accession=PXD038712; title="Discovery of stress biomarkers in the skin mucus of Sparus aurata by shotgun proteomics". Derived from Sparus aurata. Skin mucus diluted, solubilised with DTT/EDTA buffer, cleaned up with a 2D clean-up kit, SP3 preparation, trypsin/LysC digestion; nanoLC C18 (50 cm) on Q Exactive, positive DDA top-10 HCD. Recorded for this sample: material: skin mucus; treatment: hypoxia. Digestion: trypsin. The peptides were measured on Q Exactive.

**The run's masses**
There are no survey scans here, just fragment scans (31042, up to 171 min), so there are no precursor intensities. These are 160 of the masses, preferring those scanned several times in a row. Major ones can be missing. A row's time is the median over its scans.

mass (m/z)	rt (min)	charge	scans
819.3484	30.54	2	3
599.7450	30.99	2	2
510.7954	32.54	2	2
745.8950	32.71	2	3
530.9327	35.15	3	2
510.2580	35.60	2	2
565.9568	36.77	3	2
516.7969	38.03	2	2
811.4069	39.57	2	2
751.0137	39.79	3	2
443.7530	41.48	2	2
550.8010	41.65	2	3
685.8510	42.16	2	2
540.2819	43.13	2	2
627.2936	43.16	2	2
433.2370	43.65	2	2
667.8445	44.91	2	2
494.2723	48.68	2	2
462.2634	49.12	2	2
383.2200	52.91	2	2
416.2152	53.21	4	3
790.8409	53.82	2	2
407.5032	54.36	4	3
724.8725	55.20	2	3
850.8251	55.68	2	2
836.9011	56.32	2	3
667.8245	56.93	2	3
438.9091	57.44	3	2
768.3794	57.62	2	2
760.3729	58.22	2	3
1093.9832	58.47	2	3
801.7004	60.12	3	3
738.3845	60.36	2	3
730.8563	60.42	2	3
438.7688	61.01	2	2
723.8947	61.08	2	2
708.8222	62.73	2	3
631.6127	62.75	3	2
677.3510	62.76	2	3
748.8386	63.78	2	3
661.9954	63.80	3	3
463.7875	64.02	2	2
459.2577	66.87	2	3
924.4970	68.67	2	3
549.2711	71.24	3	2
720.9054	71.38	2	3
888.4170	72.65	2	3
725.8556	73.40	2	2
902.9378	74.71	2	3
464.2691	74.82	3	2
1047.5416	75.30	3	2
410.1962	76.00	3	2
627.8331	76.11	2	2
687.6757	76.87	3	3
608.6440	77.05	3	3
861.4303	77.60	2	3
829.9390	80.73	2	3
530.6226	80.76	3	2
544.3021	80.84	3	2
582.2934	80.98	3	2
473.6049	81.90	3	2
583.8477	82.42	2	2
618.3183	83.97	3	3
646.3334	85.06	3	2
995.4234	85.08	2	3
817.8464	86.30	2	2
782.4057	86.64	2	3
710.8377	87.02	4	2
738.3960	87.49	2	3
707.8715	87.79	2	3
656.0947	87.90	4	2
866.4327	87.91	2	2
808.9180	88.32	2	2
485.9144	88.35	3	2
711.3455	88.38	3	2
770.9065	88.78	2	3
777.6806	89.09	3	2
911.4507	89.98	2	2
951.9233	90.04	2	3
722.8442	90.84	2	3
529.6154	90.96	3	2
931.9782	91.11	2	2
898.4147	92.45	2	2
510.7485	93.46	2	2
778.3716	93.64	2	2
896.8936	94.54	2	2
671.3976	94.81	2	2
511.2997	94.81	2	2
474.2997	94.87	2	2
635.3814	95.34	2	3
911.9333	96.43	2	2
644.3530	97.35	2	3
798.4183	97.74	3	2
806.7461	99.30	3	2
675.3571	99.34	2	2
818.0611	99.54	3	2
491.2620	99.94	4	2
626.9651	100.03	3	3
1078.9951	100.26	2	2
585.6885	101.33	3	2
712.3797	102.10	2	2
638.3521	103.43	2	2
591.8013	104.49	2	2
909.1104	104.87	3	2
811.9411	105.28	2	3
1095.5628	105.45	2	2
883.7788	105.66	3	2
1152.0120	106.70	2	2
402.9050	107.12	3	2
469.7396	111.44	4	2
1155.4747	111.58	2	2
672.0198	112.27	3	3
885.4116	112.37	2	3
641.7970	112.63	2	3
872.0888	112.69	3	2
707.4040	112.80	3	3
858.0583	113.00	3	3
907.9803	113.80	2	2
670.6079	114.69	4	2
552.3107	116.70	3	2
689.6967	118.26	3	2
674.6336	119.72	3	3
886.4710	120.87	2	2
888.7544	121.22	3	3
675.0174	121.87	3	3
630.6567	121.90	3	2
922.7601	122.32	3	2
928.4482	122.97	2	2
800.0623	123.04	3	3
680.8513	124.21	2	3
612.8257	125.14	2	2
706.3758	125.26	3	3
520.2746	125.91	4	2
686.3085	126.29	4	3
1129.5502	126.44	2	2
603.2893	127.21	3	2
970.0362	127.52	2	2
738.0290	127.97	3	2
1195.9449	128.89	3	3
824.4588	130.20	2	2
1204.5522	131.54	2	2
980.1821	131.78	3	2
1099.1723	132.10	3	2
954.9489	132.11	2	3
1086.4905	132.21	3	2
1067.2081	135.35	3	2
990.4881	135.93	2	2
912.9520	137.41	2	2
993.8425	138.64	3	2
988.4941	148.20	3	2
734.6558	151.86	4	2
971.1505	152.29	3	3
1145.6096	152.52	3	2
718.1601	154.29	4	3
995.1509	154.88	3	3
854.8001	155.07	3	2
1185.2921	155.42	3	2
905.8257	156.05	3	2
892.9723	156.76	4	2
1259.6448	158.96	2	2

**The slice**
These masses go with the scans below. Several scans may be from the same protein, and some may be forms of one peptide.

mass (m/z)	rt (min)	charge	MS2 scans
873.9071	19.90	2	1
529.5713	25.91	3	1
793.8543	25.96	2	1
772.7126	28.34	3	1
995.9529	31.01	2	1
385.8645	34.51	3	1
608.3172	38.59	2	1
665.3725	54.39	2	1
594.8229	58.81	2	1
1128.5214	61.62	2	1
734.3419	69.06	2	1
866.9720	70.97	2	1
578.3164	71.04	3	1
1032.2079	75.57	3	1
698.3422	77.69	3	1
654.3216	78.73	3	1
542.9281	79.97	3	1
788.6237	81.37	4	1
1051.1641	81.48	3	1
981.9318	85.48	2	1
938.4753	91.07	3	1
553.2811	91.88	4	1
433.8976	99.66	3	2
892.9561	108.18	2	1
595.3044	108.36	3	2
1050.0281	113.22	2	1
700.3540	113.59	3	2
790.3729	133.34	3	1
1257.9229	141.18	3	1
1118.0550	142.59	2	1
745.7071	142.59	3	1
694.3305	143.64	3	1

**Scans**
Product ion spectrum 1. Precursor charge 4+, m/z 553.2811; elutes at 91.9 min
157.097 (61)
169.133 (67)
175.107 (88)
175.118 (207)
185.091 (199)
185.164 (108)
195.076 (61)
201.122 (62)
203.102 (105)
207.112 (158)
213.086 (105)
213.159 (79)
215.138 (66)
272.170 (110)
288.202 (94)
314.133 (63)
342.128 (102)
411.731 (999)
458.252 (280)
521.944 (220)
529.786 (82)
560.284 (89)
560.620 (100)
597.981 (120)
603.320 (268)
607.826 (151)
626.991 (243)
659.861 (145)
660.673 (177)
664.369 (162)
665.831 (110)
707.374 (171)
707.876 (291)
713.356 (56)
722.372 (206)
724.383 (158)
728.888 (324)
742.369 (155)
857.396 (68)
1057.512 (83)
Proposed sequence: ETTSLDLREVEDYRNTLR
Chance of being right: 0.90
Labelled peaks:
* 175.118 = y1
* 201.122 = internal SL
* 203.102 = a2
* 213.086 = b2-H2O
* 215.138 = internal TL
* 288.202 = y2
* 314.133 = b3-H2O
* 411.731 = y6²⁺
* 521.944 = y12³⁺
* 560.284 = y13³⁺
* 560.620 = y13³⁺ isotope
* 597.981 = y14³⁺
* 626.991 = y15³⁺
* 660.673 = y16³⁺

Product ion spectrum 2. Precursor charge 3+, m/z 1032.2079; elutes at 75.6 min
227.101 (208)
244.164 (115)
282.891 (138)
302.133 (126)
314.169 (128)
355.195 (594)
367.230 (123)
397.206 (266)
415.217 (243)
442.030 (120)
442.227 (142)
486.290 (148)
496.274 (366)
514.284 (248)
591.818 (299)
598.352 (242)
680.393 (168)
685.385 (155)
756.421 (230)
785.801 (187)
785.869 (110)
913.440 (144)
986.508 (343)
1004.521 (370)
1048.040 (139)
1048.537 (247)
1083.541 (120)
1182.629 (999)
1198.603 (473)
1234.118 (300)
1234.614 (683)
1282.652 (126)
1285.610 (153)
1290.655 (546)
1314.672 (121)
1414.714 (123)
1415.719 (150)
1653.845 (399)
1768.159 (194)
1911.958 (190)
Proposed sequence: LAETVLATEASPEKPAATMPVTEASPEKPK with an M+1 precursor
Chance of being right: 0.99
Labelled peaks:
* 227.101 = internal PE
* 244.164 = y2
* 302.133 = internal AET
* 314.169 = b3
* 355.195 = internal PEK
* 397.206 = b4-H2O
* 415.217 = b4
* 442.227 = internal SPEK
* 486.290 = a5
* 496.274 = b5-H2O
* 514.284 = b5
* 591.818 = y11²⁺
* 598.352 = y5
* 680.393 = b7-H2O
* 685.385 = y6
* 756.421 = y7
* 986.508 = y9
* 1004.521 = y19²⁺
* 1048.040 = y20²⁺
* 1048.537 = y20²⁺ isotope
* 1182.629 = y11
* 1198.603 = y23²⁺
* 1234.118 = y24²⁺
* 1234.614 = y24²⁺ isotope
* 1290.655 = y25²⁺
* 1414.714 = y13
* 1415.719 = y13 isotope
* 1653.845 = y16
* 1911.958 = b19

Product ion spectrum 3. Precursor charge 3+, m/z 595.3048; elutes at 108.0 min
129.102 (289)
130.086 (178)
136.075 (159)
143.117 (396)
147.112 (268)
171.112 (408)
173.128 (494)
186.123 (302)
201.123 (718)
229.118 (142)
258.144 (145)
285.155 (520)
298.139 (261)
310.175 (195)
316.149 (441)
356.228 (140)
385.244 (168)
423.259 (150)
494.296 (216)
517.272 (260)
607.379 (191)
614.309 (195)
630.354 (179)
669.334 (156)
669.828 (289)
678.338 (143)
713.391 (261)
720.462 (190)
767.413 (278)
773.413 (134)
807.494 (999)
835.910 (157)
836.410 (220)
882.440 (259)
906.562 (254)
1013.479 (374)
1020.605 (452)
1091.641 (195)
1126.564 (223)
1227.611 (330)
Proposed sequence: LSDIQTLMDHLNQQK
Chance of being right: 0.99
Labelled peaks:
* 129.102 = y1-H2O
* 130.086 = y1-NH3
* 147.112 = y1
* 173.128 = a2
* 201.123 = b2
* 229.118 = internal DI
* 258.144 = y2-NH3
* 298.139 = b3-H2O
* 316.149 = b3
* 517.272 = y4
* 614.309 = y10²⁺
* 630.354 = y5
* 669.334 = y11-H2O²⁺
* 669.828 = y11-NH3²⁺
* 678.338 = y11²⁺
* 767.413 = y6
* 835.910 = y14²⁺
* 836.410 = y14²⁺ isotope
* 882.440 = y7
* 1013.479 = y8
* 1126.564 = y9
* 1227.611 = y10
Likely interfering peptide: VANVSLLALYK (2+), giving b2 171.112, b3 285.155, y2 310.175, y3 423.259, y4 494.296, y5 607.379, y6 720.462, y7 807.494, y8 906.562, y9 1020.605, y10 1091.641

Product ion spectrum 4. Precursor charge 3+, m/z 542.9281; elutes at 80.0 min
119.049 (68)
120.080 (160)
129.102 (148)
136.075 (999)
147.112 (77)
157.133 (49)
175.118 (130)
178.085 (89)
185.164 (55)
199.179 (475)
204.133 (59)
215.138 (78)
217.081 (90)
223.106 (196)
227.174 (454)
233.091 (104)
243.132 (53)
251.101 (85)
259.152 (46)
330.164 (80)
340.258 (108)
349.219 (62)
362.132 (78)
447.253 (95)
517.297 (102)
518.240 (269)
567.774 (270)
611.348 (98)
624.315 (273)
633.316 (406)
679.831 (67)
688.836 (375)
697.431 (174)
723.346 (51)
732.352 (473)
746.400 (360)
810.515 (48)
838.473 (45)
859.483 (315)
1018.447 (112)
Proposed sequence: YSELVGQMSDRWR
Chance of being right: 0.99
Labelled peaks:
* 136.075 = imm(Y)
* 175.118 = y1
* 215.138 = internal EL-CO
* 217.081 = internal SE
* 223.106 = a2
* 233.091 = b2-H2O
* 243.132 = internal EL
* 251.101 = b2
* 259.152 = y3²⁺
* 330.164 = internal SEL
* 362.132 = b3-H2O
* 517.297 = y3
* 518.240 = y8²⁺
* 567.774 = y9²⁺
* 624.315 = y10²⁺
* 679.831 = y11-H2O²⁺
* 688.836 = y11²⁺
* 723.346 = y12-H2O²⁺
* 732.352 = y12²⁺
* 1018.447 = y8-NH3

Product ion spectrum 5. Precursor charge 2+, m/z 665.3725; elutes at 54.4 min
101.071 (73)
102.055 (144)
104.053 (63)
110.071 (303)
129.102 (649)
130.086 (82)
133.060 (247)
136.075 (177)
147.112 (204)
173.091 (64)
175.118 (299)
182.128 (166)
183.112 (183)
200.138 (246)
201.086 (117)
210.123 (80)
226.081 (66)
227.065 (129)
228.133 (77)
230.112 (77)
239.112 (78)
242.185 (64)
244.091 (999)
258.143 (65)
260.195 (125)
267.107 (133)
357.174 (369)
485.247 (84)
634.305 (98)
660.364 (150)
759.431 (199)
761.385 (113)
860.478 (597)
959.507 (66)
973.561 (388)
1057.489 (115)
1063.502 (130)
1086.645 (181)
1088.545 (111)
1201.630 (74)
Proposed sequence: DQLLTVEEVKR
Chance of being right: 0.99
Labelled peaks:
* 101.071 = imm(Q)
* 102.055 = imm(E)
* 175.118 = y1
* 226.081 = b2-H2O
* 227.065 = b2-NH3
* 244.091 = b2
* 357.174 = b3
* 660.364 = y5
* 759.431 = y6
* 860.478 = y7
* 973.561 = y8
* 1086.645 = y9

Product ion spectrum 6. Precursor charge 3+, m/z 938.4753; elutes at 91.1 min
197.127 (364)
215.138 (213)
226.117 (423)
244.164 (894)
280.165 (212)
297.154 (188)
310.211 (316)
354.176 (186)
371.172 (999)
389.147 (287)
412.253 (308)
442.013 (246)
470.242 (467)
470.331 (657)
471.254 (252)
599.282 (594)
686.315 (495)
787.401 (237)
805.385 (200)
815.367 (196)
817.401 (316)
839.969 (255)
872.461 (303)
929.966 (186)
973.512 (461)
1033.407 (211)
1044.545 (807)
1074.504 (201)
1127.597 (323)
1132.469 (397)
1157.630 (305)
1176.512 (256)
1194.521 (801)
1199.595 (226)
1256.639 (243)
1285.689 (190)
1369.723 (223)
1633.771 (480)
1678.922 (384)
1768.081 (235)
Proposed sequence: LSTNLDTQSNPQAGTGAIATC(cam)NQPLLK
Chance of being right: 0.90
Labelled peaks:
* 297.154 = internal PQA
* 354.176 = internal PQAG
* 470.331 = y4
* 872.461 = y7
* 973.512 = y8
* 1044.545 = y9
* 1074.504 = b10
* 1157.630 = y10
* 1199.595 = y23²⁺
* 1285.689 = y12

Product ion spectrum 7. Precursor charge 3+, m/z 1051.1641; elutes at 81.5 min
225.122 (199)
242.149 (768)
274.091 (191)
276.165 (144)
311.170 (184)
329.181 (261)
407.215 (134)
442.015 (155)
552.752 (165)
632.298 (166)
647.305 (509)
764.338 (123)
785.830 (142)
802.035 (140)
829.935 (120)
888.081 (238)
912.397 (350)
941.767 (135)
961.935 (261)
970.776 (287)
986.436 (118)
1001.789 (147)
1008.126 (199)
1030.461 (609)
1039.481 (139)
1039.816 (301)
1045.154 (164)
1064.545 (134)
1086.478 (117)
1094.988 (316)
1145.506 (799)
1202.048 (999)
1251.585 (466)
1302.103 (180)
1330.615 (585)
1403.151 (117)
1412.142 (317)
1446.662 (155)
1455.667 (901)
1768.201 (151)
Proposed sequence: LQSYGTVLTEHVSSTELSDRGEDASAAGDR
Chance of being right: 0.90
Labelled peaks:
* 225.122 = b2-NH3
* 242.149 = b2
* 311.170 = b3-H2O
* 329.181 = b3
* 552.752 = y11²⁺
* 632.298 = b6-H2O
* 647.305 = y7
* 912.397 = y18²⁺
* 941.767 = y27³⁺
* 961.935 = y19²⁺
* 970.776 = y28³⁺
* 1030.461 = y20²⁺
* 1045.154 = p-H2O³⁺
* 1086.478 = y11-H2O
* 1094.988 = y21²⁺
* 1145.506 = y22²⁺
* 1202.048 = y23²⁺
* 1251.585 = y24²⁺
* 1302.103 = y25²⁺
* 1330.615 = y26²⁺
* 1403.151 = b27²⁺
* 1412.142 = y27²⁺
* 1446.662 = y28-H2O²⁺
* 1455.667 = y28²⁺

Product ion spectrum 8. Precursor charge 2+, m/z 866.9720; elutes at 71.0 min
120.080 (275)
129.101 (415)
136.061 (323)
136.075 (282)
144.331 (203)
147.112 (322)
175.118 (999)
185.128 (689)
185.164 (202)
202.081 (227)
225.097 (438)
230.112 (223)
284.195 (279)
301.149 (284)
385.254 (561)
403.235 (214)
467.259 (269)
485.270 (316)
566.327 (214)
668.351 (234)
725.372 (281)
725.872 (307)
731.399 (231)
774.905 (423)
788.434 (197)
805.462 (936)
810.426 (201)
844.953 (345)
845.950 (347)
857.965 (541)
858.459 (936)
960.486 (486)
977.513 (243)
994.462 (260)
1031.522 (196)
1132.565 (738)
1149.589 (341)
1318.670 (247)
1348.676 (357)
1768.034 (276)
Proposed sequence: LAVNSVTAGDYTRPLR
Chance of being right: 0.99
Labelled peaks:
* 136.075 = imm(Y)
* 175.118 = y1
* 185.128 = b2
* 202.081 = internal NS
* 230.112 = internal TAG
* 284.195 = b3
* 301.149 = internal VNS
* 385.254 = y3
* 467.259 = b5-H2O
* 485.270 = b5
* 566.327 = b6-H2O
* 668.351 = y12²⁺
* 725.372 = y13²⁺
* 725.872 = y13²⁺ isotope
* 774.905 = y14²⁺
* 788.434 = y6-NH3
* 805.462 = y6
* 810.426 = y15²⁺
* 857.965 = p-H2O²⁺
* 858.459 = p-NH3²⁺
* 960.486 = y8-NH3
* 977.513 = y8
* 1031.522 = y9-NH3
* 1132.565 = y10-NH3
* 1149.589 = y10
* 1318.670 = y12-NH3
* 1348.676 = b13

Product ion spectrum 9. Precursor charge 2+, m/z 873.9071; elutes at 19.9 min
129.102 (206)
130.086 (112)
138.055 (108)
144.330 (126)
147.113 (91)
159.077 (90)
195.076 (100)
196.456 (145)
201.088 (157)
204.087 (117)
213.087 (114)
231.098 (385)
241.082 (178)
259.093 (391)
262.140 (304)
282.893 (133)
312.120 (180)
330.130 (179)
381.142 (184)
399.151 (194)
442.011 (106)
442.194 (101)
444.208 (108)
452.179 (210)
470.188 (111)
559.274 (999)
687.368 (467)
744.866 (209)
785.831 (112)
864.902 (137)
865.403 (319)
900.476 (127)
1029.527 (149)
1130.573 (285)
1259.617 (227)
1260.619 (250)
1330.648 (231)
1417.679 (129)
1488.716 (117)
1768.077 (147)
Proposed sequence: EEASAETENVKPAEDK
Chance of being right: 0.99
Labelled peaks:
* 129.102 = y1-H2O
* 130.086 = y1-NH3
* 147.113 = y1
* 159.077 = internal AS
* 201.088 = internal EA
* 231.098 = a2
* 241.082 = b2-H2O
* 259.093 = b2
* 262.140 = y2
* 312.120 = b3-H2O
* 330.130 = b3
* 399.151 = b4-H2O
* 444.208 = y4-H2O
* 470.188 = b5-H2O
* 559.274 = y5
* 687.368 = y6
* 744.866 = y14²⁺
* 864.902 = p-H2O²⁺
* 865.403 = p-NH3²⁺
* 900.476 = y8
* 1029.527 = y9
* 1130.573 = y10
* 1259.617 = y11
* 1260.619 = y11 isotope
* 1330.648 = y12
* 1417.679 = y13
* 1488.716 = y14

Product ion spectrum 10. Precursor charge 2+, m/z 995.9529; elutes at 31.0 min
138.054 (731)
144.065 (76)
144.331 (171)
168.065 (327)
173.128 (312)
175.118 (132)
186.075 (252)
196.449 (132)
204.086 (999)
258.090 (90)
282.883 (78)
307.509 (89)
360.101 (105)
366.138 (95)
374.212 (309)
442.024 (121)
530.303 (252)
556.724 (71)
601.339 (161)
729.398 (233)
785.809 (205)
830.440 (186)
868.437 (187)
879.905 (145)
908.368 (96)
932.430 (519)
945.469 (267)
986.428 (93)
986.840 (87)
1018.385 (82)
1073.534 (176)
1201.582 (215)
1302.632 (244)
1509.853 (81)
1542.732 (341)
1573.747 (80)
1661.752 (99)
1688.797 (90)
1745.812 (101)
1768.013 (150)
Proposed sequence: TVEDDETQQDTGAAGVAQR
Chance of being right: 0.99
Labelled peaks:
* 173.128 = a2
* 175.118 = y1
* 360.101 = internal EDD
* 374.212 = y3
* 530.303 = y5
* 601.339 = y6
* 729.398 = y8
* 830.440 = y9
* 945.469 = y10
* 1073.534 = y11
* 1201.582 = y12
* 1302.632 = y13

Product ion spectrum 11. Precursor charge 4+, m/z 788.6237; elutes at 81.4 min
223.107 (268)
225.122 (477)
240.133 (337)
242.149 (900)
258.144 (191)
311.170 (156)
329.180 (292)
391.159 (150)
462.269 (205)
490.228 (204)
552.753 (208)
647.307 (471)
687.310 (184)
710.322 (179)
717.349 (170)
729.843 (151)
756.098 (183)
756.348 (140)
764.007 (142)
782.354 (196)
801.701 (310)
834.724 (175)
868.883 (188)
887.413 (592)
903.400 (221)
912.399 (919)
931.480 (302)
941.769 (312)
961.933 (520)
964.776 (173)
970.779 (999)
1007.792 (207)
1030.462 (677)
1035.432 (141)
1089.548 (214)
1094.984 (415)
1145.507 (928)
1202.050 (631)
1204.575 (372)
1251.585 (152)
The same neutral mass as scan 7, at another charge and at about the same time. Recurring here: scan 7's y19²⁺, y20²⁺, y21²⁺, y22²⁺, y23²⁺, y24²⁺, y27³⁺ and y28³⁺.
Proposed sequence: LQSYGTVLTEHVSSTELSDRGEDASAAGDR
Chance of being right: 0.90
Labelled peaks:
* 225.122 = b2-NH3
* 240.133 = internal GTV-H2O
* 242.149 = b2
* 258.144 = internal GTV
* 311.170 = b3-H2O
* 329.180 = b3
* 552.753 = y11²⁺
* 647.307 = y7
* 687.310 = y20³⁺
* 710.322 = y14²⁺
* 764.007 = y22³⁺
* 801.701 = y23³⁺
* 834.724 = y24³⁺
* 868.883 = y17²⁺
* 887.413 = y26³⁺
* 903.400 = y18-H2O²⁺
* 912.399 = y18²⁺
* 941.769 = y27³⁺
* 961.933 = y19²⁺
* 970.779 = y28³⁺
* 1030.462 = y20²⁺
* 1094.984 = y21²⁺
* 1145.507 = y22²⁺
* 1202.050 = y23²⁺
* 1251.585 = y24²⁺

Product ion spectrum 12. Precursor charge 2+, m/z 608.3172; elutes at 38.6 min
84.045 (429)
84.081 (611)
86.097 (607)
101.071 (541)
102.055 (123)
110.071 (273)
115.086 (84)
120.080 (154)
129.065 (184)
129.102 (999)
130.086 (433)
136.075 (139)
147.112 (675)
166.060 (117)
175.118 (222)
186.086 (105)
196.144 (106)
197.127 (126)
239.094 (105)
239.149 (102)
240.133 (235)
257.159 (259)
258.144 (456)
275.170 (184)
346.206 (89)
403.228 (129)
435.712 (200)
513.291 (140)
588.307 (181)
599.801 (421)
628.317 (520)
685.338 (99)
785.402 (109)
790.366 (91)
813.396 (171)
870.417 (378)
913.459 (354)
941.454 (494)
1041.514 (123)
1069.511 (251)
Proposed sequence: RGWLDGQGAQK
Chance of being right: 0.99
Labelled peaks:
* 84.045 = imm(Q-NH3)
* 84.081 = imm(K-NH3)
* 86.097 = imm(L/I)
* 101.071 = imm(Q)
* 129.065 = internal GA
* 129.102 = y1-H2O
* 130.086 = y1-NH3
* 147.112 = y1
* 186.086 = internal GQ
* 257.159 = y2-H2O
* 258.144 = y2-NH3
* 275.170 = y2
* 346.206 = y3
* 403.228 = y4
* 435.712 = b8²⁺
* 513.291 = b4
* 588.307 = y6
* 599.801 = p-NH3²⁺
* 628.317 = b5
* 685.338 = b6
* 785.402 = a7
* 813.396 = b7
* 870.417 = b8
* 913.459 = a9
* 941.454 = b9
* 1041.514 = y10-H2O
* 1069.511 = b10

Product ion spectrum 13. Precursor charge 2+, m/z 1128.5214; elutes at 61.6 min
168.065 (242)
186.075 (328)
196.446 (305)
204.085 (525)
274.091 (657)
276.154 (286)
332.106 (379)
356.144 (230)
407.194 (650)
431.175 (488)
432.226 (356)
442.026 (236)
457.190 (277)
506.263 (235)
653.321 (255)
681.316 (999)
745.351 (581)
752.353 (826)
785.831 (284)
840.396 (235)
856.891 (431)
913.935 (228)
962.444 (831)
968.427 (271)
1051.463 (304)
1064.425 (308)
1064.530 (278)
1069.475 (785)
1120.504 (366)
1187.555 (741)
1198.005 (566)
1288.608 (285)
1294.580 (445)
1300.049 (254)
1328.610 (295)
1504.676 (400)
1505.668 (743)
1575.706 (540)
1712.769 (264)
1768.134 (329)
Proposed sequence: SDEVLHASETPQPEETVMEK
Chance of being right: 0.99
Labelled peaks:
* 276.154 = y2
* 332.106 = b3
* 356.144 = internal PEE
* 407.194 = y3
* 431.175 = b4
* 457.190 = internal PEET
* 506.263 = y4
* 653.321 = a6
* 681.316 = b6
* 752.353 = b7
* 856.891 = y15²⁺
* 962.444 = y8
* 968.427 = b9
* 1051.463 = b10-H2O
* 1069.475 = b10
* 1187.555 = y10
* 1288.608 = y11
* 1294.580 = b12
* 1504.676 = y13
* 1575.706 = y14
* 1712.769 = y15

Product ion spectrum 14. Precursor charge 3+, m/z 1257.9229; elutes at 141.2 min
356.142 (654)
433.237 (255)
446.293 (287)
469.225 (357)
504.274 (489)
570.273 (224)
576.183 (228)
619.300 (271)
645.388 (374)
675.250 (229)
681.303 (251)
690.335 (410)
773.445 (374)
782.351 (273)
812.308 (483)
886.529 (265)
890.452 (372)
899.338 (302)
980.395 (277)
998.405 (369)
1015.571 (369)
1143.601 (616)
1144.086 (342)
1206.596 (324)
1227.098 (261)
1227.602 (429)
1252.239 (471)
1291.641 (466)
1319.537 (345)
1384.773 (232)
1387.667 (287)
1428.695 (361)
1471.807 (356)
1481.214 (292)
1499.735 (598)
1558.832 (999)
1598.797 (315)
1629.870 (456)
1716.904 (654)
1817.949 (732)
Proposed sequence: DC(cam)GGWVHSVSFSPSGDQLAWVAHNSSITVADATQGK
Chance of being right: 0.90
Labelled peaks:
* 433.237 = y4
* 504.274 = y5
* 576.183 = b5
* 619.300 = y6
* 675.250 = b6
* 690.335 = y7
* 812.308 = b7
* 890.452 = y9
* 899.338 = b8
* 980.395 = b9-H2O
* 998.405 = b9
* 1227.098 = y24²⁺
* 1227.602 = y24²⁺ isotope
* 1252.239 = p-NH3³⁺
* 1291.641 = y13
* 1319.537 = b12
* 1387.667 = y27²⁺
* 1428.695 = y14
* 1499.735 = y15
* 1598.797 = y16

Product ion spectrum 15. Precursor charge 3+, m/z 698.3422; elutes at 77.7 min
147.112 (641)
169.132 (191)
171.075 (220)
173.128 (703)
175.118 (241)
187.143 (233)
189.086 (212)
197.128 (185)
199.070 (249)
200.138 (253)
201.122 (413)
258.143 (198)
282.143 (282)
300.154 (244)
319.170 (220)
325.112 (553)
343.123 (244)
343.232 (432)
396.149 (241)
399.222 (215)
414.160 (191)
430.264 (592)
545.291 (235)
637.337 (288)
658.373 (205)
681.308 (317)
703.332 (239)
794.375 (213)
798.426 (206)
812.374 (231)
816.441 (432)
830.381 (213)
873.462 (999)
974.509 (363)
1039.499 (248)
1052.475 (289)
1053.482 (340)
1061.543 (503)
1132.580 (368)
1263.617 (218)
Proposed sequence: ESGSAPTTVMASTGGTLDSPVK
Chance of being right: 0.99
Labelled peaks:
* 147.112 = y1
* 169.132 = internal PV-CO
* 173.128 = internal TV-CO
* 189.086 = a2
* 197.128 = internal PV
* 199.070 = b2-H2O
* 201.122 = internal TV
* 282.143 = internal PTT-H2O
* 300.154 = internal PTT
* 343.123 = b4-H2O
* 343.232 = y3
* 399.222 = internal PTTV
* 414.160 = b5-H2O
* 430.264 = y4
* 545.291 = y5
* 658.373 = y6
* 798.426 = y8-H2O
* 812.374 = b9-H2O
* 816.441 = y8
* 830.381 = b9
* 873.462 = y9
* 974.509 = y10
* 1061.543 = y11
* 1132.580 = y12
* 1263.617 = y13

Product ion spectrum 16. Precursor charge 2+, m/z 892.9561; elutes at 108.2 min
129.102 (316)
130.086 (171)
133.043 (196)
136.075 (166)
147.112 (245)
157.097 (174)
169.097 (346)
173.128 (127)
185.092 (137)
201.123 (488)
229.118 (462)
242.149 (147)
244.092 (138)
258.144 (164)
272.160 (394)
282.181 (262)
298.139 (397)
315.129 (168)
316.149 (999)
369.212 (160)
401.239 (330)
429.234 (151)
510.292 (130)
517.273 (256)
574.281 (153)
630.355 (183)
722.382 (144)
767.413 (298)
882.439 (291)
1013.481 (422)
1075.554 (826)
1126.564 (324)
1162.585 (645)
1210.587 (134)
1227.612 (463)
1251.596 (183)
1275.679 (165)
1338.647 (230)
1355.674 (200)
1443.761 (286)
Proposed sequence: LSDIQTLMDHLNQQK with an M+1 precursor
Chance of being right: 0.99
Labelled peaks:
* 129.102 = y1-H2O
* 130.086 = y1-NH3
* 147.112 = y1
* 173.128 = a2
* 201.123 = b2
* 229.118 = internal DI
* 242.149 = internal IQ
* 258.144 = y2-NH3
* 298.139 = b3-H2O
* 316.149 = b3
* 401.239 = a4
* 429.234 = b4
* 517.273 = y4
* 630.355 = y5
* 767.413 = y6
* 882.439 = y7
* 1013.481 = y8
* 1126.564 = y9
* 1210.587 = y10-NH3
* 1227.612 = y10
* 1338.647 = y11-NH3
* 1355.674 = y11

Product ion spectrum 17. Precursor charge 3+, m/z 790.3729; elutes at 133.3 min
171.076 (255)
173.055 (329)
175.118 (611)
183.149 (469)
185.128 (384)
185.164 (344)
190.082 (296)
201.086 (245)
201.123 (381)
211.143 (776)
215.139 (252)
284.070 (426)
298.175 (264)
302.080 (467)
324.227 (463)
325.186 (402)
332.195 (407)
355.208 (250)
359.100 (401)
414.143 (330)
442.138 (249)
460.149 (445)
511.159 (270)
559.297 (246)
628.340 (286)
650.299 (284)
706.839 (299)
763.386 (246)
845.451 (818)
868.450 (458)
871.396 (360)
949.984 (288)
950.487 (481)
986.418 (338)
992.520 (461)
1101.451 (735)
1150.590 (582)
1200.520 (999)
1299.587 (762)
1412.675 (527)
Proposed sequence: C(pyrocam)SAGTSSPLLLVVDDTNHTQDR
Chance of being right: 0.70
Labelled peaks:
* 175.118 = y1
* 183.149 = internal PL-CO
* 211.143 = internal PL
* 284.070 = b3-H2O
* 298.175 = internal SPL
* 302.080 = b3
* 324.227 = internal PLL
* 359.100 = b4
* 442.138 = b5-H2O
* 460.149 = b5
* 650.299 = y11²⁺
* 706.839 = y12²⁺
* 763.386 = y13²⁺
* 868.450 = y15²⁺
* 871.396 = y7
* 986.418 = y8
* 1101.451 = y9
* 1200.520 = y10
* 1299.587 = y11
* 1412.675 = y12

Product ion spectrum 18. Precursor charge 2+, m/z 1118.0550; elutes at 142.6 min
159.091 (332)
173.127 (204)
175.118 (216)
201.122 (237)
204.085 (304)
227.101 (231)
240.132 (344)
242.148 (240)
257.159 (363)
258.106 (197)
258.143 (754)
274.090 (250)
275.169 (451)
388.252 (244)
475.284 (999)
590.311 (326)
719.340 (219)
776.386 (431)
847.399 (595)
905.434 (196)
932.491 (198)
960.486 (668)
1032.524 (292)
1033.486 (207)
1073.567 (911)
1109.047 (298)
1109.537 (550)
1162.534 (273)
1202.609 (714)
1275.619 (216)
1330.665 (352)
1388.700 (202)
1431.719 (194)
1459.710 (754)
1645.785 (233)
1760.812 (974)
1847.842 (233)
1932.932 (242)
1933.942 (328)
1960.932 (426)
Proposed sequence: GDRYNLQLLEQEWDSLQK
Chance of being right: 0.99
Labelled peaks:
* 159.091 = imm(W)
* 173.127 = internal SL-CO
* 201.122 = internal SL
* 242.148 = internal LQ
* 257.159 = y2-H2O
* 258.106 = internal EQ
* 258.143 = y2-NH3
* 275.169 = y2
* 388.252 = y3
* 475.284 = y4
* 590.311 = y5
* 719.340 = b6
* 776.386 = y6
* 847.399 = b7
* 905.434 = y7
* 932.491 = a8
* 960.486 = b8
* 1033.486 = y8
* 1073.567 = b9
* 1109.047 = p-H2O²⁺
* 1109.537 = p-NH3²⁺
* 1162.534 = y9
* 1202.609 = b10
* 1275.619 = y10
* 1330.665 = b11
* 1388.700 = y11
* 1431.719 = a12
* 1459.710 = b12
* 1645.785 = b13
* 1760.812 = b14
* 1847.842 = b15
* 1932.932 = a16
* 1933.942 = a16 isotope
* 1960.932 = b16

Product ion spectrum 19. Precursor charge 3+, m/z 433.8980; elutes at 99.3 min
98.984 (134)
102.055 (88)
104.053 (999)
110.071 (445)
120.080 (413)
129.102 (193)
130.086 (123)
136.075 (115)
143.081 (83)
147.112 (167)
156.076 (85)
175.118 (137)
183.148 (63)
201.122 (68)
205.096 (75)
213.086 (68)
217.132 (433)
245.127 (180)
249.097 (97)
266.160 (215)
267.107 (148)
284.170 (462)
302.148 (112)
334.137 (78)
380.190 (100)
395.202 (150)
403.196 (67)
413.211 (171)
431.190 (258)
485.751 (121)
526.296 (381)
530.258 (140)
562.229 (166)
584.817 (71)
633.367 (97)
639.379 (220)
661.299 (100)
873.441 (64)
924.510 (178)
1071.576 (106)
Proposed sequence: MPFGEVLLEHK
Chance of being right: 0.99
Labelled peaks:
* 102.055 = imm(E)
* 104.053 = imm(M)
* 110.071 = imm(H)
* 120.080 = imm(F)
* 129.102 = y1-H2O
* 130.086 = y1-NH3
* 147.112 = y1
* 205.096 = internal FG
* 217.132 = internal PF-CO
* 245.127 = internal PF
* 249.097 = internal EH-H2O
* 266.160 = y2-H2O
* 267.107 = internal EH
* 284.170 = y2
* 302.148 = internal PFG
* 334.137 = internal FGE
* 380.190 = internal LEH
* 395.202 = y3-H2O
* 413.211 = y3
* 431.190 = internal PFGE
* 526.296 = y4
* 530.258 = internal PFGEV
* 562.229 = b5
* 584.817 = y10²⁺
* 639.379 = y5
* 661.299 = b6
* 924.510 = y8
* 1071.576 = y9

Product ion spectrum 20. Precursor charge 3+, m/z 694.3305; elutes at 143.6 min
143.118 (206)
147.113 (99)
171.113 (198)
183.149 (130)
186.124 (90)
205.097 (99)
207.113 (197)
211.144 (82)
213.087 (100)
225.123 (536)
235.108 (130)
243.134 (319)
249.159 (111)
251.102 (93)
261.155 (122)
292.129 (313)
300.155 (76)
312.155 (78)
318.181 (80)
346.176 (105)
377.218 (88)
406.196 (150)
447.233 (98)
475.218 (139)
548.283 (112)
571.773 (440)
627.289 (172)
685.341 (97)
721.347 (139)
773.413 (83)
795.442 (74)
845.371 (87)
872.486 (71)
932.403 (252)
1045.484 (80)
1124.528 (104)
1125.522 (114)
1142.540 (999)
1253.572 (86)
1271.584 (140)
Proposed sequence: (ac)-SLYSFGLEPLSC(cam)HTWNK
Chance of being right: 0.99
Labelled peaks:
* 143.118 = internal GL-CO
* 147.113 = y1
* 171.113 = internal GL
* 183.149 = internal PL-CO
* 205.097 = internal FG
* 207.113 = internal SF-CO
* 211.144 = internal PL
* 225.123 = b2-H2O
* 235.108 = internal SF
* 243.134 = b2
* 251.102 = internal YS
* 261.155 = y2
* 292.129 = internal SFG
* 300.155 = internal GLE
* 318.181 = internal FGL
* 406.196 = b3
* 447.233 = y3
* 475.218 = b4-H2O
* 548.283 = y4
* 571.773 = y9²⁺
* 627.289 = y10-H2O²⁺
* 685.341 = y5
* 721.347 = y12²⁺
* 845.371 = y6
* 932.403 = y7
* 1045.484 = y8
* 1124.528 = y9-H2O
* 1125.522 = y9-NH3
* 1142.540 = y9
* 1253.572 = y10-H2O
* 1271.584 = y10

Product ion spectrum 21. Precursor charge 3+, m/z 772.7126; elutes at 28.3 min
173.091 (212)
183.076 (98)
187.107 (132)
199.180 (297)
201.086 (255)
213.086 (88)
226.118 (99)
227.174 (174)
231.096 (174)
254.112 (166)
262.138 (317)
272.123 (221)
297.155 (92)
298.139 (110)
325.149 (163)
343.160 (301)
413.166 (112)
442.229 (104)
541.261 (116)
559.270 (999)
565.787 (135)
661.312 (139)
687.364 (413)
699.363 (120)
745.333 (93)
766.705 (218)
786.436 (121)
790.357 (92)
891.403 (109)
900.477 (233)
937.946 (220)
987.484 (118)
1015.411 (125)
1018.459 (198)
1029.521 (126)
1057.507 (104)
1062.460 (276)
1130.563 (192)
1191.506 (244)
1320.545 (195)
Against scan 9, the neutral mass is about 569.32 Da heavier. Recurring here: scan 9's y2, y5, y6, y8, y9 and y10.
Proposed sequence: EAAAVKEEASAETENVKPAEDK
Chance of being right: 0.99
Labelled peaks:
* 173.091 = a2
* 183.076 = b2-H2O
* 201.086 = b2
* 213.086 = internal ET-H2O
* 231.096 = internal ET
* 254.112 = b3-H2O
* 262.138 = y2
* 272.123 = b3
* 298.139 = internal PAE
* 325.149 = b4-H2O
* 343.160 = b4
* 413.166 = internal PAED
* 442.229 = b5
* 541.261 = y5-H2O
* 559.270 = y5
* 565.787 = y10²⁺
* 687.364 = y6
* 699.363 = b7
* 766.705 = p-H2O³⁺
* 786.436 = y7
* 900.477 = y8
* 937.946 = y17²⁺
* 987.484 = y18²⁺
* 1029.521 = y9
* 1057.507 = b11
* 1130.563 = y10

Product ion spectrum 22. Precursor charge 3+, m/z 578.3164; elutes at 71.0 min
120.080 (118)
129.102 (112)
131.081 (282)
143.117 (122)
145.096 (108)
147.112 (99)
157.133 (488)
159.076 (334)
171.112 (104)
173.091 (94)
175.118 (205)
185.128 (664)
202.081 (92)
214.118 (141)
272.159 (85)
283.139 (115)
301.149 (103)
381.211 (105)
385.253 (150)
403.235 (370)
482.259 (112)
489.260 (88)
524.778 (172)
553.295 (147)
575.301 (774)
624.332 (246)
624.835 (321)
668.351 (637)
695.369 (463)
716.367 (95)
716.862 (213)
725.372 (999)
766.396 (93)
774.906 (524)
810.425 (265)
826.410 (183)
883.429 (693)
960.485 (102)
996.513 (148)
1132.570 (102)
The same neutral mass as scan 8, in a different charge state and at about the same time. The peaks in common include scan 8's b2, y1, y3, y12²⁺, y13²⁺, y14²⁺ and y15²⁺.
Proposed sequence: LAVNSVTAGDYTRPLR
Chance of being right: 0.99
Labelled peaks:
* 143.117 = internal AV-CO
* 145.096 = internal TA-CO
* 157.133 = a2
* 171.112 = internal AV
* 173.091 = internal TA
* 175.118 = y1
* 185.128 = b2
* 202.081 = internal NS
* 214.118 = internal VN
* 283.139 = internal VNS-H2O
* 301.149 = internal VNS
* 381.211 = b4-NH3
* 385.253 = y3
* 403.235 = y6²⁺
* 489.260 = y8²⁺
* 524.778 = y9²⁺
* 575.301 = y10²⁺
* 624.835 = y11²⁺
* 668.351 = y12²⁺
* 716.367 = y13-H2O²⁺
* 716.862 = y13-NH3²⁺
* 725.372 = y13²⁺
* 766.396 = y14-NH3²⁺
* 774.906 = y14²⁺
* 810.425 = y15²⁺
* 960.485 = y8-NH3
* 1132.570 = y10-NH3
Likely interfering peptide: SALGMAAATSFK (2+), giving y1 147.112, b2 159.076, b3 272.159, y4 482.259, y5 553.295, y6 624.332, y7 695.369, y8 826.410, y9 883.429, y10 996.513

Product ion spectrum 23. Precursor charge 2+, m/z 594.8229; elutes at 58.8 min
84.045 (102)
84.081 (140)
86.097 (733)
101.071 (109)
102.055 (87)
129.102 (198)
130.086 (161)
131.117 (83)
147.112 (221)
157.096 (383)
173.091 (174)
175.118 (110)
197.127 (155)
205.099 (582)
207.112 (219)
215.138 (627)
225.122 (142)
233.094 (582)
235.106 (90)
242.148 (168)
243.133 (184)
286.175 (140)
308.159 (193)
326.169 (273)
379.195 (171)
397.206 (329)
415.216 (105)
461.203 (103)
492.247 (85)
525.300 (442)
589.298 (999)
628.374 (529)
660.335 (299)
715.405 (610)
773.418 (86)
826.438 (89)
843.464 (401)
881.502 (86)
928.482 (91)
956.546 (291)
Proposed sequence: TMLQSPASVVR
Chance of being right: 0.98
Labelled peaks:
* 84.045 = imm(Q-NH3)
* 86.097 = imm(L/I)
* 101.071 = imm(Q)
* 175.118 = y1
* 205.099 = a2
* 233.094 = b2
* 286.175 = internal SVV
* 628.374 = y6
* 715.405 = y7
* 826.438 = y8-NH3
* 843.464 = y8
* 956.546 = y9
Likely interfering peptide: EITALAPPTM(ox)K (2+), giving y1 147.112, b2 243.133, b4 415.216, y4 492.247, y5 589.298, y6 660.335, y7 773.418

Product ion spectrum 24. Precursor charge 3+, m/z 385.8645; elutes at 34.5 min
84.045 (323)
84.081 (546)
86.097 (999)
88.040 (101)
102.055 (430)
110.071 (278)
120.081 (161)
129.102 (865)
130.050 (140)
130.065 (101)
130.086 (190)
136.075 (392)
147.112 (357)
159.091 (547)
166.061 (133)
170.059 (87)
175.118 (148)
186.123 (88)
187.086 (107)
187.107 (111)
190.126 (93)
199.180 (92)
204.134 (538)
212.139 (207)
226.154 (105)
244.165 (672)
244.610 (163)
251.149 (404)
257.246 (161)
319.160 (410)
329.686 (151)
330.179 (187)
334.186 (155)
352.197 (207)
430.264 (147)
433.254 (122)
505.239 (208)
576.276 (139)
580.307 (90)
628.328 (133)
Proposed sequence: IHTVEAWDGK
Chance of being right: 0.99
Labelled peaks:
* 84.045 = imm(E-H2O)
* 84.081 = imm(K-NH3)
* 86.097 = imm(L/I)
* 88.040 = imm(D)
* 102.055 = imm(E)
* 110.071 = imm(H)
* 129.102 = y1-H2O
* 130.086 = y1-NH3
* 147.112 = y1
* 159.091 = imm(W)
* 186.123 = y2-H2O
* 187.107 = y2-NH3
* 204.134 = y2
* 244.610 = y4-NH3²⁺
* 251.149 = b2
* 319.160 = y3
* 334.186 = b3-H2O
* 352.197 = b3
* 433.254 = b4-H2O
* 505.239 = y4
* 576.276 = y5
* 580.307 = b5

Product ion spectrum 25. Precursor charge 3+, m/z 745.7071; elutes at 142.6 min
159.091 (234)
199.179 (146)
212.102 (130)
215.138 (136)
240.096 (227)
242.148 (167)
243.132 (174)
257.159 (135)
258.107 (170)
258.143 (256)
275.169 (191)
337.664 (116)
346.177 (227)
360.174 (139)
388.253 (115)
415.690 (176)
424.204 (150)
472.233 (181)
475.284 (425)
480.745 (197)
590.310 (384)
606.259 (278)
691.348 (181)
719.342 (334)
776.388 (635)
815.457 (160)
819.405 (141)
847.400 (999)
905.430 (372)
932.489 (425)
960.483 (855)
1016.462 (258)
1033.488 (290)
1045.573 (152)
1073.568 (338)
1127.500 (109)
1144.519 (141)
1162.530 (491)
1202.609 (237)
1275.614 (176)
The same neutral mass as scan 18, at another charge and at about the same time. The peaks in common include scan 18's y3, y4, y5, y6, y7, y8, y9 and y10.
Proposed sequence: GDRYNLQLLEQEWDSLQK
Chance of being right: 0.99
Labelled peaks:
* 159.091 = imm(W)
* 215.138 = internal LE-CO
* 240.096 = internal EQ-H2O
* 242.148 = internal LQ
* 243.132 = internal LE
* 257.159 = y2-H2O
* 258.107 = internal EQ
* 258.143 = y2-NH3
* 275.169 = y2
* 360.174 = b6²⁺
* 388.253 = y3
* 415.690 = b7-NH3²⁺
* 424.204 = b7²⁺
* 472.233 = b8-NH3²⁺
* 475.284 = y4
* 480.745 = b8²⁺
* 590.310 = y5
* 606.259 = b5
* 691.348 = a6
* 719.342 = b6
* 776.388 = y6
* 819.405 = a7
* 847.400 = b7
* 905.430 = y7
* 932.489 = a8
* 960.483 = b8
* 1016.462 = y8-NH3
* 1033.488 = y8
* 1045.573 = a9
* 1073.568 = b9
* 1144.519 = y9-H2O
* 1162.530 = y9
* 1202.609 = b10
* 1275.614 = y10

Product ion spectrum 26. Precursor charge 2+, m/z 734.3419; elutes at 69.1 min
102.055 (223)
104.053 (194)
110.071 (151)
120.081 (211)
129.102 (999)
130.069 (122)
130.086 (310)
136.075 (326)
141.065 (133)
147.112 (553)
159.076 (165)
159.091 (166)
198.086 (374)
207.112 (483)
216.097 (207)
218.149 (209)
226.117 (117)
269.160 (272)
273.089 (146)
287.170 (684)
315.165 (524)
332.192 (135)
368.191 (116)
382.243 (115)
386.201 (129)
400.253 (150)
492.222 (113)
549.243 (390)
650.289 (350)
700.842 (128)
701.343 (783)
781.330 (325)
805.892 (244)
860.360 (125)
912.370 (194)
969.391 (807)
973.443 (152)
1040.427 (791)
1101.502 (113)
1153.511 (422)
Proposed sequence: GTGVIAGMMTGC(cam)QGK
Chance of being right: 0.99
Labelled peaks:
* 104.053 = imm(M)
* 129.102 = y1-H2O
* 130.086 = y1-NH3
* 141.065 = b2-H2O
* 147.112 = y1
* 159.076 = b2
* 198.086 = b3-H2O
* 216.097 = b3
* 287.170 = a4
* 315.165 = b4
* 332.192 = y3
* 492.222 = y4
* 549.243 = y5
* 650.289 = y6
* 781.330 = y7
* 912.370 = y8
* 969.391 = y9
* 1040.427 = y10
* 1153.511 = y11

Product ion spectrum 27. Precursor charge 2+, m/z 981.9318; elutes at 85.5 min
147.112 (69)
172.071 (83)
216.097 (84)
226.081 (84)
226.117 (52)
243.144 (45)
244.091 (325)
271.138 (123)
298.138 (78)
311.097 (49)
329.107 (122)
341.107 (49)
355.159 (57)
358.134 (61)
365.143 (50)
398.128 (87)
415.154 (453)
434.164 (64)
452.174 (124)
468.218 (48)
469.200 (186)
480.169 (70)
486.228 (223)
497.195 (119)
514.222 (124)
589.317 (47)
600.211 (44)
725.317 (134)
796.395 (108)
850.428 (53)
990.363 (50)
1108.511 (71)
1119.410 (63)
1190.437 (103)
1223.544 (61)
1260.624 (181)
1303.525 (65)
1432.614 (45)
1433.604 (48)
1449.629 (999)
Proposed sequence: NENGVPEDEENFEEAIK
Chance of being right: 0.99
Labelled peaks:
* 147.112 = y1
* 172.071 = internal NG
* 216.097 = a2
* 226.081 = b2-H2O
* 244.091 = b2
* 271.138 = internal NGV
* 341.107 = b3-NH3
* 358.134 = b3
* 398.128 = b4-NH3
* 415.154 = b4
* 486.228 = a5
* 497.195 = b5-NH3
* 514.222 = b5
* 589.317 = y5
* 600.211 = internal PEDEE
* 725.317 = y12²⁺
* 850.428 = y7
* 1108.511 = y9
* 1223.544 = y10
* 1432.614 = y12-NH3
* 1449.629 = y12

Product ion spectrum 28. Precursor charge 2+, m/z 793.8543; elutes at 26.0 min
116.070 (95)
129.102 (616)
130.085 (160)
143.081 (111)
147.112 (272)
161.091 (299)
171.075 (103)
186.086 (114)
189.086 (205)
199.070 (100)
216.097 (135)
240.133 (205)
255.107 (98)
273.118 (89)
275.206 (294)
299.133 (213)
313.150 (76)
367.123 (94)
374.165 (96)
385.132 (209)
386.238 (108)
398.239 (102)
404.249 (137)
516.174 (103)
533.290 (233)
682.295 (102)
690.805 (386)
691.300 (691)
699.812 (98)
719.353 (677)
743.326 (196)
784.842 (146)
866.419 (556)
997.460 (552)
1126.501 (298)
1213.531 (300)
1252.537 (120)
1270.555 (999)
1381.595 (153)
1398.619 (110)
Proposed sequence: TSQGSEMFGEEEKK
Chance of being right: 0.99
Labelled peaks:
* 129.102 = y1-H2O
* 130.085 = y1-NH3
* 147.112 = y1
* 161.091 = a2
* 171.075 = b2-H2O
* 186.086 = internal QG
* 189.086 = b2
* 216.097 = internal SQ
* 255.107 = internal SQG-H2O
* 273.118 = internal SQG
* 275.206 = y2
* 299.133 = b3-H2O
* 374.165 = b4
* 386.238 = y3-H2O
* 404.249 = y3
* 533.290 = y4
* 690.805 = y12-H2O²⁺
* 691.300 = y12-NH3²⁺
* 699.812 = y12²⁺
* 719.353 = y6
* 743.326 = y13²⁺
* 784.842 = p-H2O²⁺
* 866.419 = y7
* 997.460 = y8
* 1126.501 = y9
* 1213.531 = y10
* 1252.537 = y11-H2O
* 1270.555 = y11
* 1381.595 = y12-NH3
* 1398.619 = y12

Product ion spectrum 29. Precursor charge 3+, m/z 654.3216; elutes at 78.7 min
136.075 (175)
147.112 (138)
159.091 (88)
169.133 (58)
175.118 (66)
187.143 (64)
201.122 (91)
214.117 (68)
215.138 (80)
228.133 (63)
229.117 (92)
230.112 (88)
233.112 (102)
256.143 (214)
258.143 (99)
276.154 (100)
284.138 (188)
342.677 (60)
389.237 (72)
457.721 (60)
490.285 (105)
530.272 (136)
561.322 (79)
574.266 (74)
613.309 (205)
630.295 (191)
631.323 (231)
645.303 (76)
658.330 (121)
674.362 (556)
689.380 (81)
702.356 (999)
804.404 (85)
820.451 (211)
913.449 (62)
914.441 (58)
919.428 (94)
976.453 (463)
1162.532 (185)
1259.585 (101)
Proposed sequence: RMIETAPWGDDQATIEK
Chance of being right: 0.99
Labelled peaks:
* 147.112 = y1
* 159.091 = imm(W)
* 187.143 = internal TI-CO
* 215.138 = internal TI
* 256.143 = internal PW-CO
* 258.143 = y2-H2O
* 276.154 = y2
* 284.138 = internal PW
* 342.677 = b6-H2O²⁺
* 389.237 = y3
* 490.285 = y4
* 530.272 = b4
* 561.322 = y5
* 613.309 = b5-H2O
* 630.295 = y11²⁺
* 631.323 = b5
* 674.362 = a6
* 689.380 = y6
* 702.356 = b6
* 804.404 = y7
* 919.428 = y8
* 976.453 = y9
* 1162.532 = y10
* 1259.585 = y11

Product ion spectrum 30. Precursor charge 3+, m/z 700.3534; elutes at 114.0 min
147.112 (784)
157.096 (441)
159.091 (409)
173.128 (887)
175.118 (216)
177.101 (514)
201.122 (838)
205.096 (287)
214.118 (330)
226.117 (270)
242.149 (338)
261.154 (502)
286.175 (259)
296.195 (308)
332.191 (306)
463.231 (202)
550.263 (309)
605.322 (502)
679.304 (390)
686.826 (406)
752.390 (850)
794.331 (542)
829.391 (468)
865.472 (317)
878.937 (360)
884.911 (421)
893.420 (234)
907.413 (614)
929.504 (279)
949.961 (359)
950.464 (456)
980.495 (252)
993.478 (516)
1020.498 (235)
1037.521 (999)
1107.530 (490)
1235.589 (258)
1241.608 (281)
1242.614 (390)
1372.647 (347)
Proposed sequence: LSLQDAVHQSIIDESMANK
Chance of being right: 0.99
Labelled peaks:
* 147.112 = y1
* 173.128 = a2
* 201.122 = b2
* 242.149 = internal LQ
* 261.154 = y2
* 296.195 = b3-H2O
* 332.191 = y3
* 463.231 = y4
* 550.263 = y5
* 679.304 = y6
* 686.826 = y12²⁺
* 794.331 = y7
* 829.391 = y15²⁺
* 884.911 = y16-NH3²⁺
* 893.420 = y16²⁺
* 907.413 = y8
* 949.961 = y17²⁺
* 950.464 = y17²⁺ isotope
* 993.478 = y18²⁺
* 1020.498 = y9
* 1107.530 = y10
* 1235.589 = y11
* 1372.647 = y12

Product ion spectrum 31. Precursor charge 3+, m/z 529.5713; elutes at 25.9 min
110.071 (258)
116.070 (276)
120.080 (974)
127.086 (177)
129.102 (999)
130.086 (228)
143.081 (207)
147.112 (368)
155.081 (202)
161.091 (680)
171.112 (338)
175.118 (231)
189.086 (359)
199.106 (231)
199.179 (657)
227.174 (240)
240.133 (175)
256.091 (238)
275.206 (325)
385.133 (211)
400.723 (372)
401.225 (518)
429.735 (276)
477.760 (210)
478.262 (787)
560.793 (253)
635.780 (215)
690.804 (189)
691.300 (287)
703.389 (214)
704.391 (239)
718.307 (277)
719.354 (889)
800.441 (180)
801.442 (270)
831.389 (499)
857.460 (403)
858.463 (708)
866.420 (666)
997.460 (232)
Same neutral mass as scan 28, at another charge and at about the same time. The peaks in common include that scan's b2, y1, y2, y6, y7 and y8.
Proposed sequence: TSQGSEMFGEEEKK
Chance of being right: 0.99
Labelled peaks:
* 120.080 = imm(F)
* 129.102 = y1-H2O
* 130.086 = y1-NH3
* 147.112 = y1
* 161.091 = a2
* 189.086 = b2
* 275.206 = y2
* 635.780 = y11²⁺
* 690.804 = y12-H2O²⁺
* 691.300 = y12-NH3²⁺
* 719.354 = y6
* 866.420 = y7
* 997.460 = y8

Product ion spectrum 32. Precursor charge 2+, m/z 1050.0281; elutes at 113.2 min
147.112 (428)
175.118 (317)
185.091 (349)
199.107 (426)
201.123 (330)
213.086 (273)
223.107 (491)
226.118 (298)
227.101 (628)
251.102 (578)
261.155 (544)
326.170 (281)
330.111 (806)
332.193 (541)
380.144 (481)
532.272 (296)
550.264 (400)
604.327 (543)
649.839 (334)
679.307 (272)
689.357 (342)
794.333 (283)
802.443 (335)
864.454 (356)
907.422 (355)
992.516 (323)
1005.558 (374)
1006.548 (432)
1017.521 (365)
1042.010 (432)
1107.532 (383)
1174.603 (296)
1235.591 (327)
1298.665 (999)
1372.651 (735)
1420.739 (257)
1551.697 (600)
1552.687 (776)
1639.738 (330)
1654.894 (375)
Same neutral mass as scan 30, at another charge. Shared peaks include that scan's y3, y5, y6, y7, y8, y10, y11 and y12.
Proposed sequence: LSLQDAVHQSIIDESMANK
Chance of being right: 0.99
Labelled peaks:
* 147.112 = y1
* 201.123 = b2
* 261.155 = y2
* 332.193 = y3
* 550.264 = y5
* 679.307 = y6
* 794.333 = y7
* 864.454 = b8
* 907.422 = y8
* 992.516 = b9
* 1107.532 = y10
* 1235.591 = y11
* 1372.651 = y12
* 1420.739 = b13

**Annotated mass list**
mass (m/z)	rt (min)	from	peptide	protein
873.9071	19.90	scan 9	EEASAETENVKPAEDK	cnp
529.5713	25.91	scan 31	TSQGSEMFGEEEKK	DSP
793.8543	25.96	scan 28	TSQGSEMFGEEEKK	DSP
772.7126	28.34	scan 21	EAAAVKEEASAETENVKPAEDK	cnp
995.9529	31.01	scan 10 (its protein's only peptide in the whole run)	TVEDDETQQDTGAAGVAQR	supt3h (rests on one peptide)
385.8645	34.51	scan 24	IHTVEAWDGK	PDIA6
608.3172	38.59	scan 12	RGWLDGQGAQK	DSP
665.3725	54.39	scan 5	DQLLTVEEVKR	DSP
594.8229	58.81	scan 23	TMLQSPASVVR	DSP
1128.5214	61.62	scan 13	SDEVLHASETPQPEETVMEK	cnp
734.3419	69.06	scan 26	GTGVIAGMMTGC(cam)QGK	DSP
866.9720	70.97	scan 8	LAVNSVTAGDYTRPLR	TSN
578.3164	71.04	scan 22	LAVNSVTAGDYTRPLR	TSN
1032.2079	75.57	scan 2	LAETVLATEASPEKPAATMPVTEASPEKPK with an M+1 precursor	cnp
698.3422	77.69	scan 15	ESGSAPTTVMASTGGTLDSPVK	EIF3H
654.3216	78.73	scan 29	RMIETAPWGDDQATIEK	DSP
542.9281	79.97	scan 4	YSELVGQMSDRWR	DSP
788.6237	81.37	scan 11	LQSYGTVLTEHVSSTELSDRGEDASAAGDR	DNPH1
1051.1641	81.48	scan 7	LQSYGTVLTEHVSSTELSDRGEDASAAGDR	DNPH1
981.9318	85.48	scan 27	NENGVPEDEENFEEAIK	NAE1
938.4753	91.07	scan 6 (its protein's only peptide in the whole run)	LSTNLDTQSNPQAGTGAIATC(cam)NQPLLK	FAM135A (rests on one peptide)
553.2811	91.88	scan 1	ETTSLDLREVEDYRNTLR	DSP
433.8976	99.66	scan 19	MPFGEVLLEHK	Actin-related protein 2/3 complex subunit (A0A671UDP1)
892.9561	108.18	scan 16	LSDIQTLMDHLNQQK with an M+1 precursor	DSP
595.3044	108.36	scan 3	LSDIQTLMDHLNQQK	DSP
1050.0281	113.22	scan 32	LSLQDAVHQSIIDESMANK	DSP
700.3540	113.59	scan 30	LSLQDAVHQSIIDESMANK	DSP
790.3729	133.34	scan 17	C(pyrocam)SAGTSSPLLLVVDDTNHTQDR (uncertain)	cnp, if the peptide is right
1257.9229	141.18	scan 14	DC(cam)GGWVHSVSFSPSGDQLAWVAHNSSITVADATQGK	Actin-related protein 2/3 complex subunit (A0A671UDP1)
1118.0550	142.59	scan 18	GDRYNLQLLEQEWDSLQK	DSP
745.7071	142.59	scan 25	GDRYNLQLLEQEWDSLQK	DSP
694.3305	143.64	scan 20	(ac)-SLYSFGLEPLSC(cam)HTWNK	Actin-related protein 2/3 complex subunit (A0A671UDP1)

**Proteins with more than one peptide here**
- Scans 1, 3, 4, 5, 12, 16, 18, 23, 25, 26, 28, 29, 30, 31 and 32: 11 peptides of Desmoplakin (DSP, A0A671Y523). These scans cover residues 197-213, 242-259, 594-607, 803-820, 864-876, 925-939, 991-1001, 1082-1092, 1859-1873, 2516-2534 and 2600-2610 of its 2715 residues.
- Scans 2, 9, 13 and 21: 4 peptides of 2',3'-cyclic-nucleotide 3'-phosphodiesterase (cnp, A0A671XM69). These scans cover residues 6-25 and 250-301 of its 734 residues. Scan 17 may belong here too.
- Scans 14, 19 and 20: 3 peptides of Actin-related protein 2/3 complex subunit (zgc:86896, A0A671UDP1). These scans cover residues 2-18 and 189-235 of its 358 residues.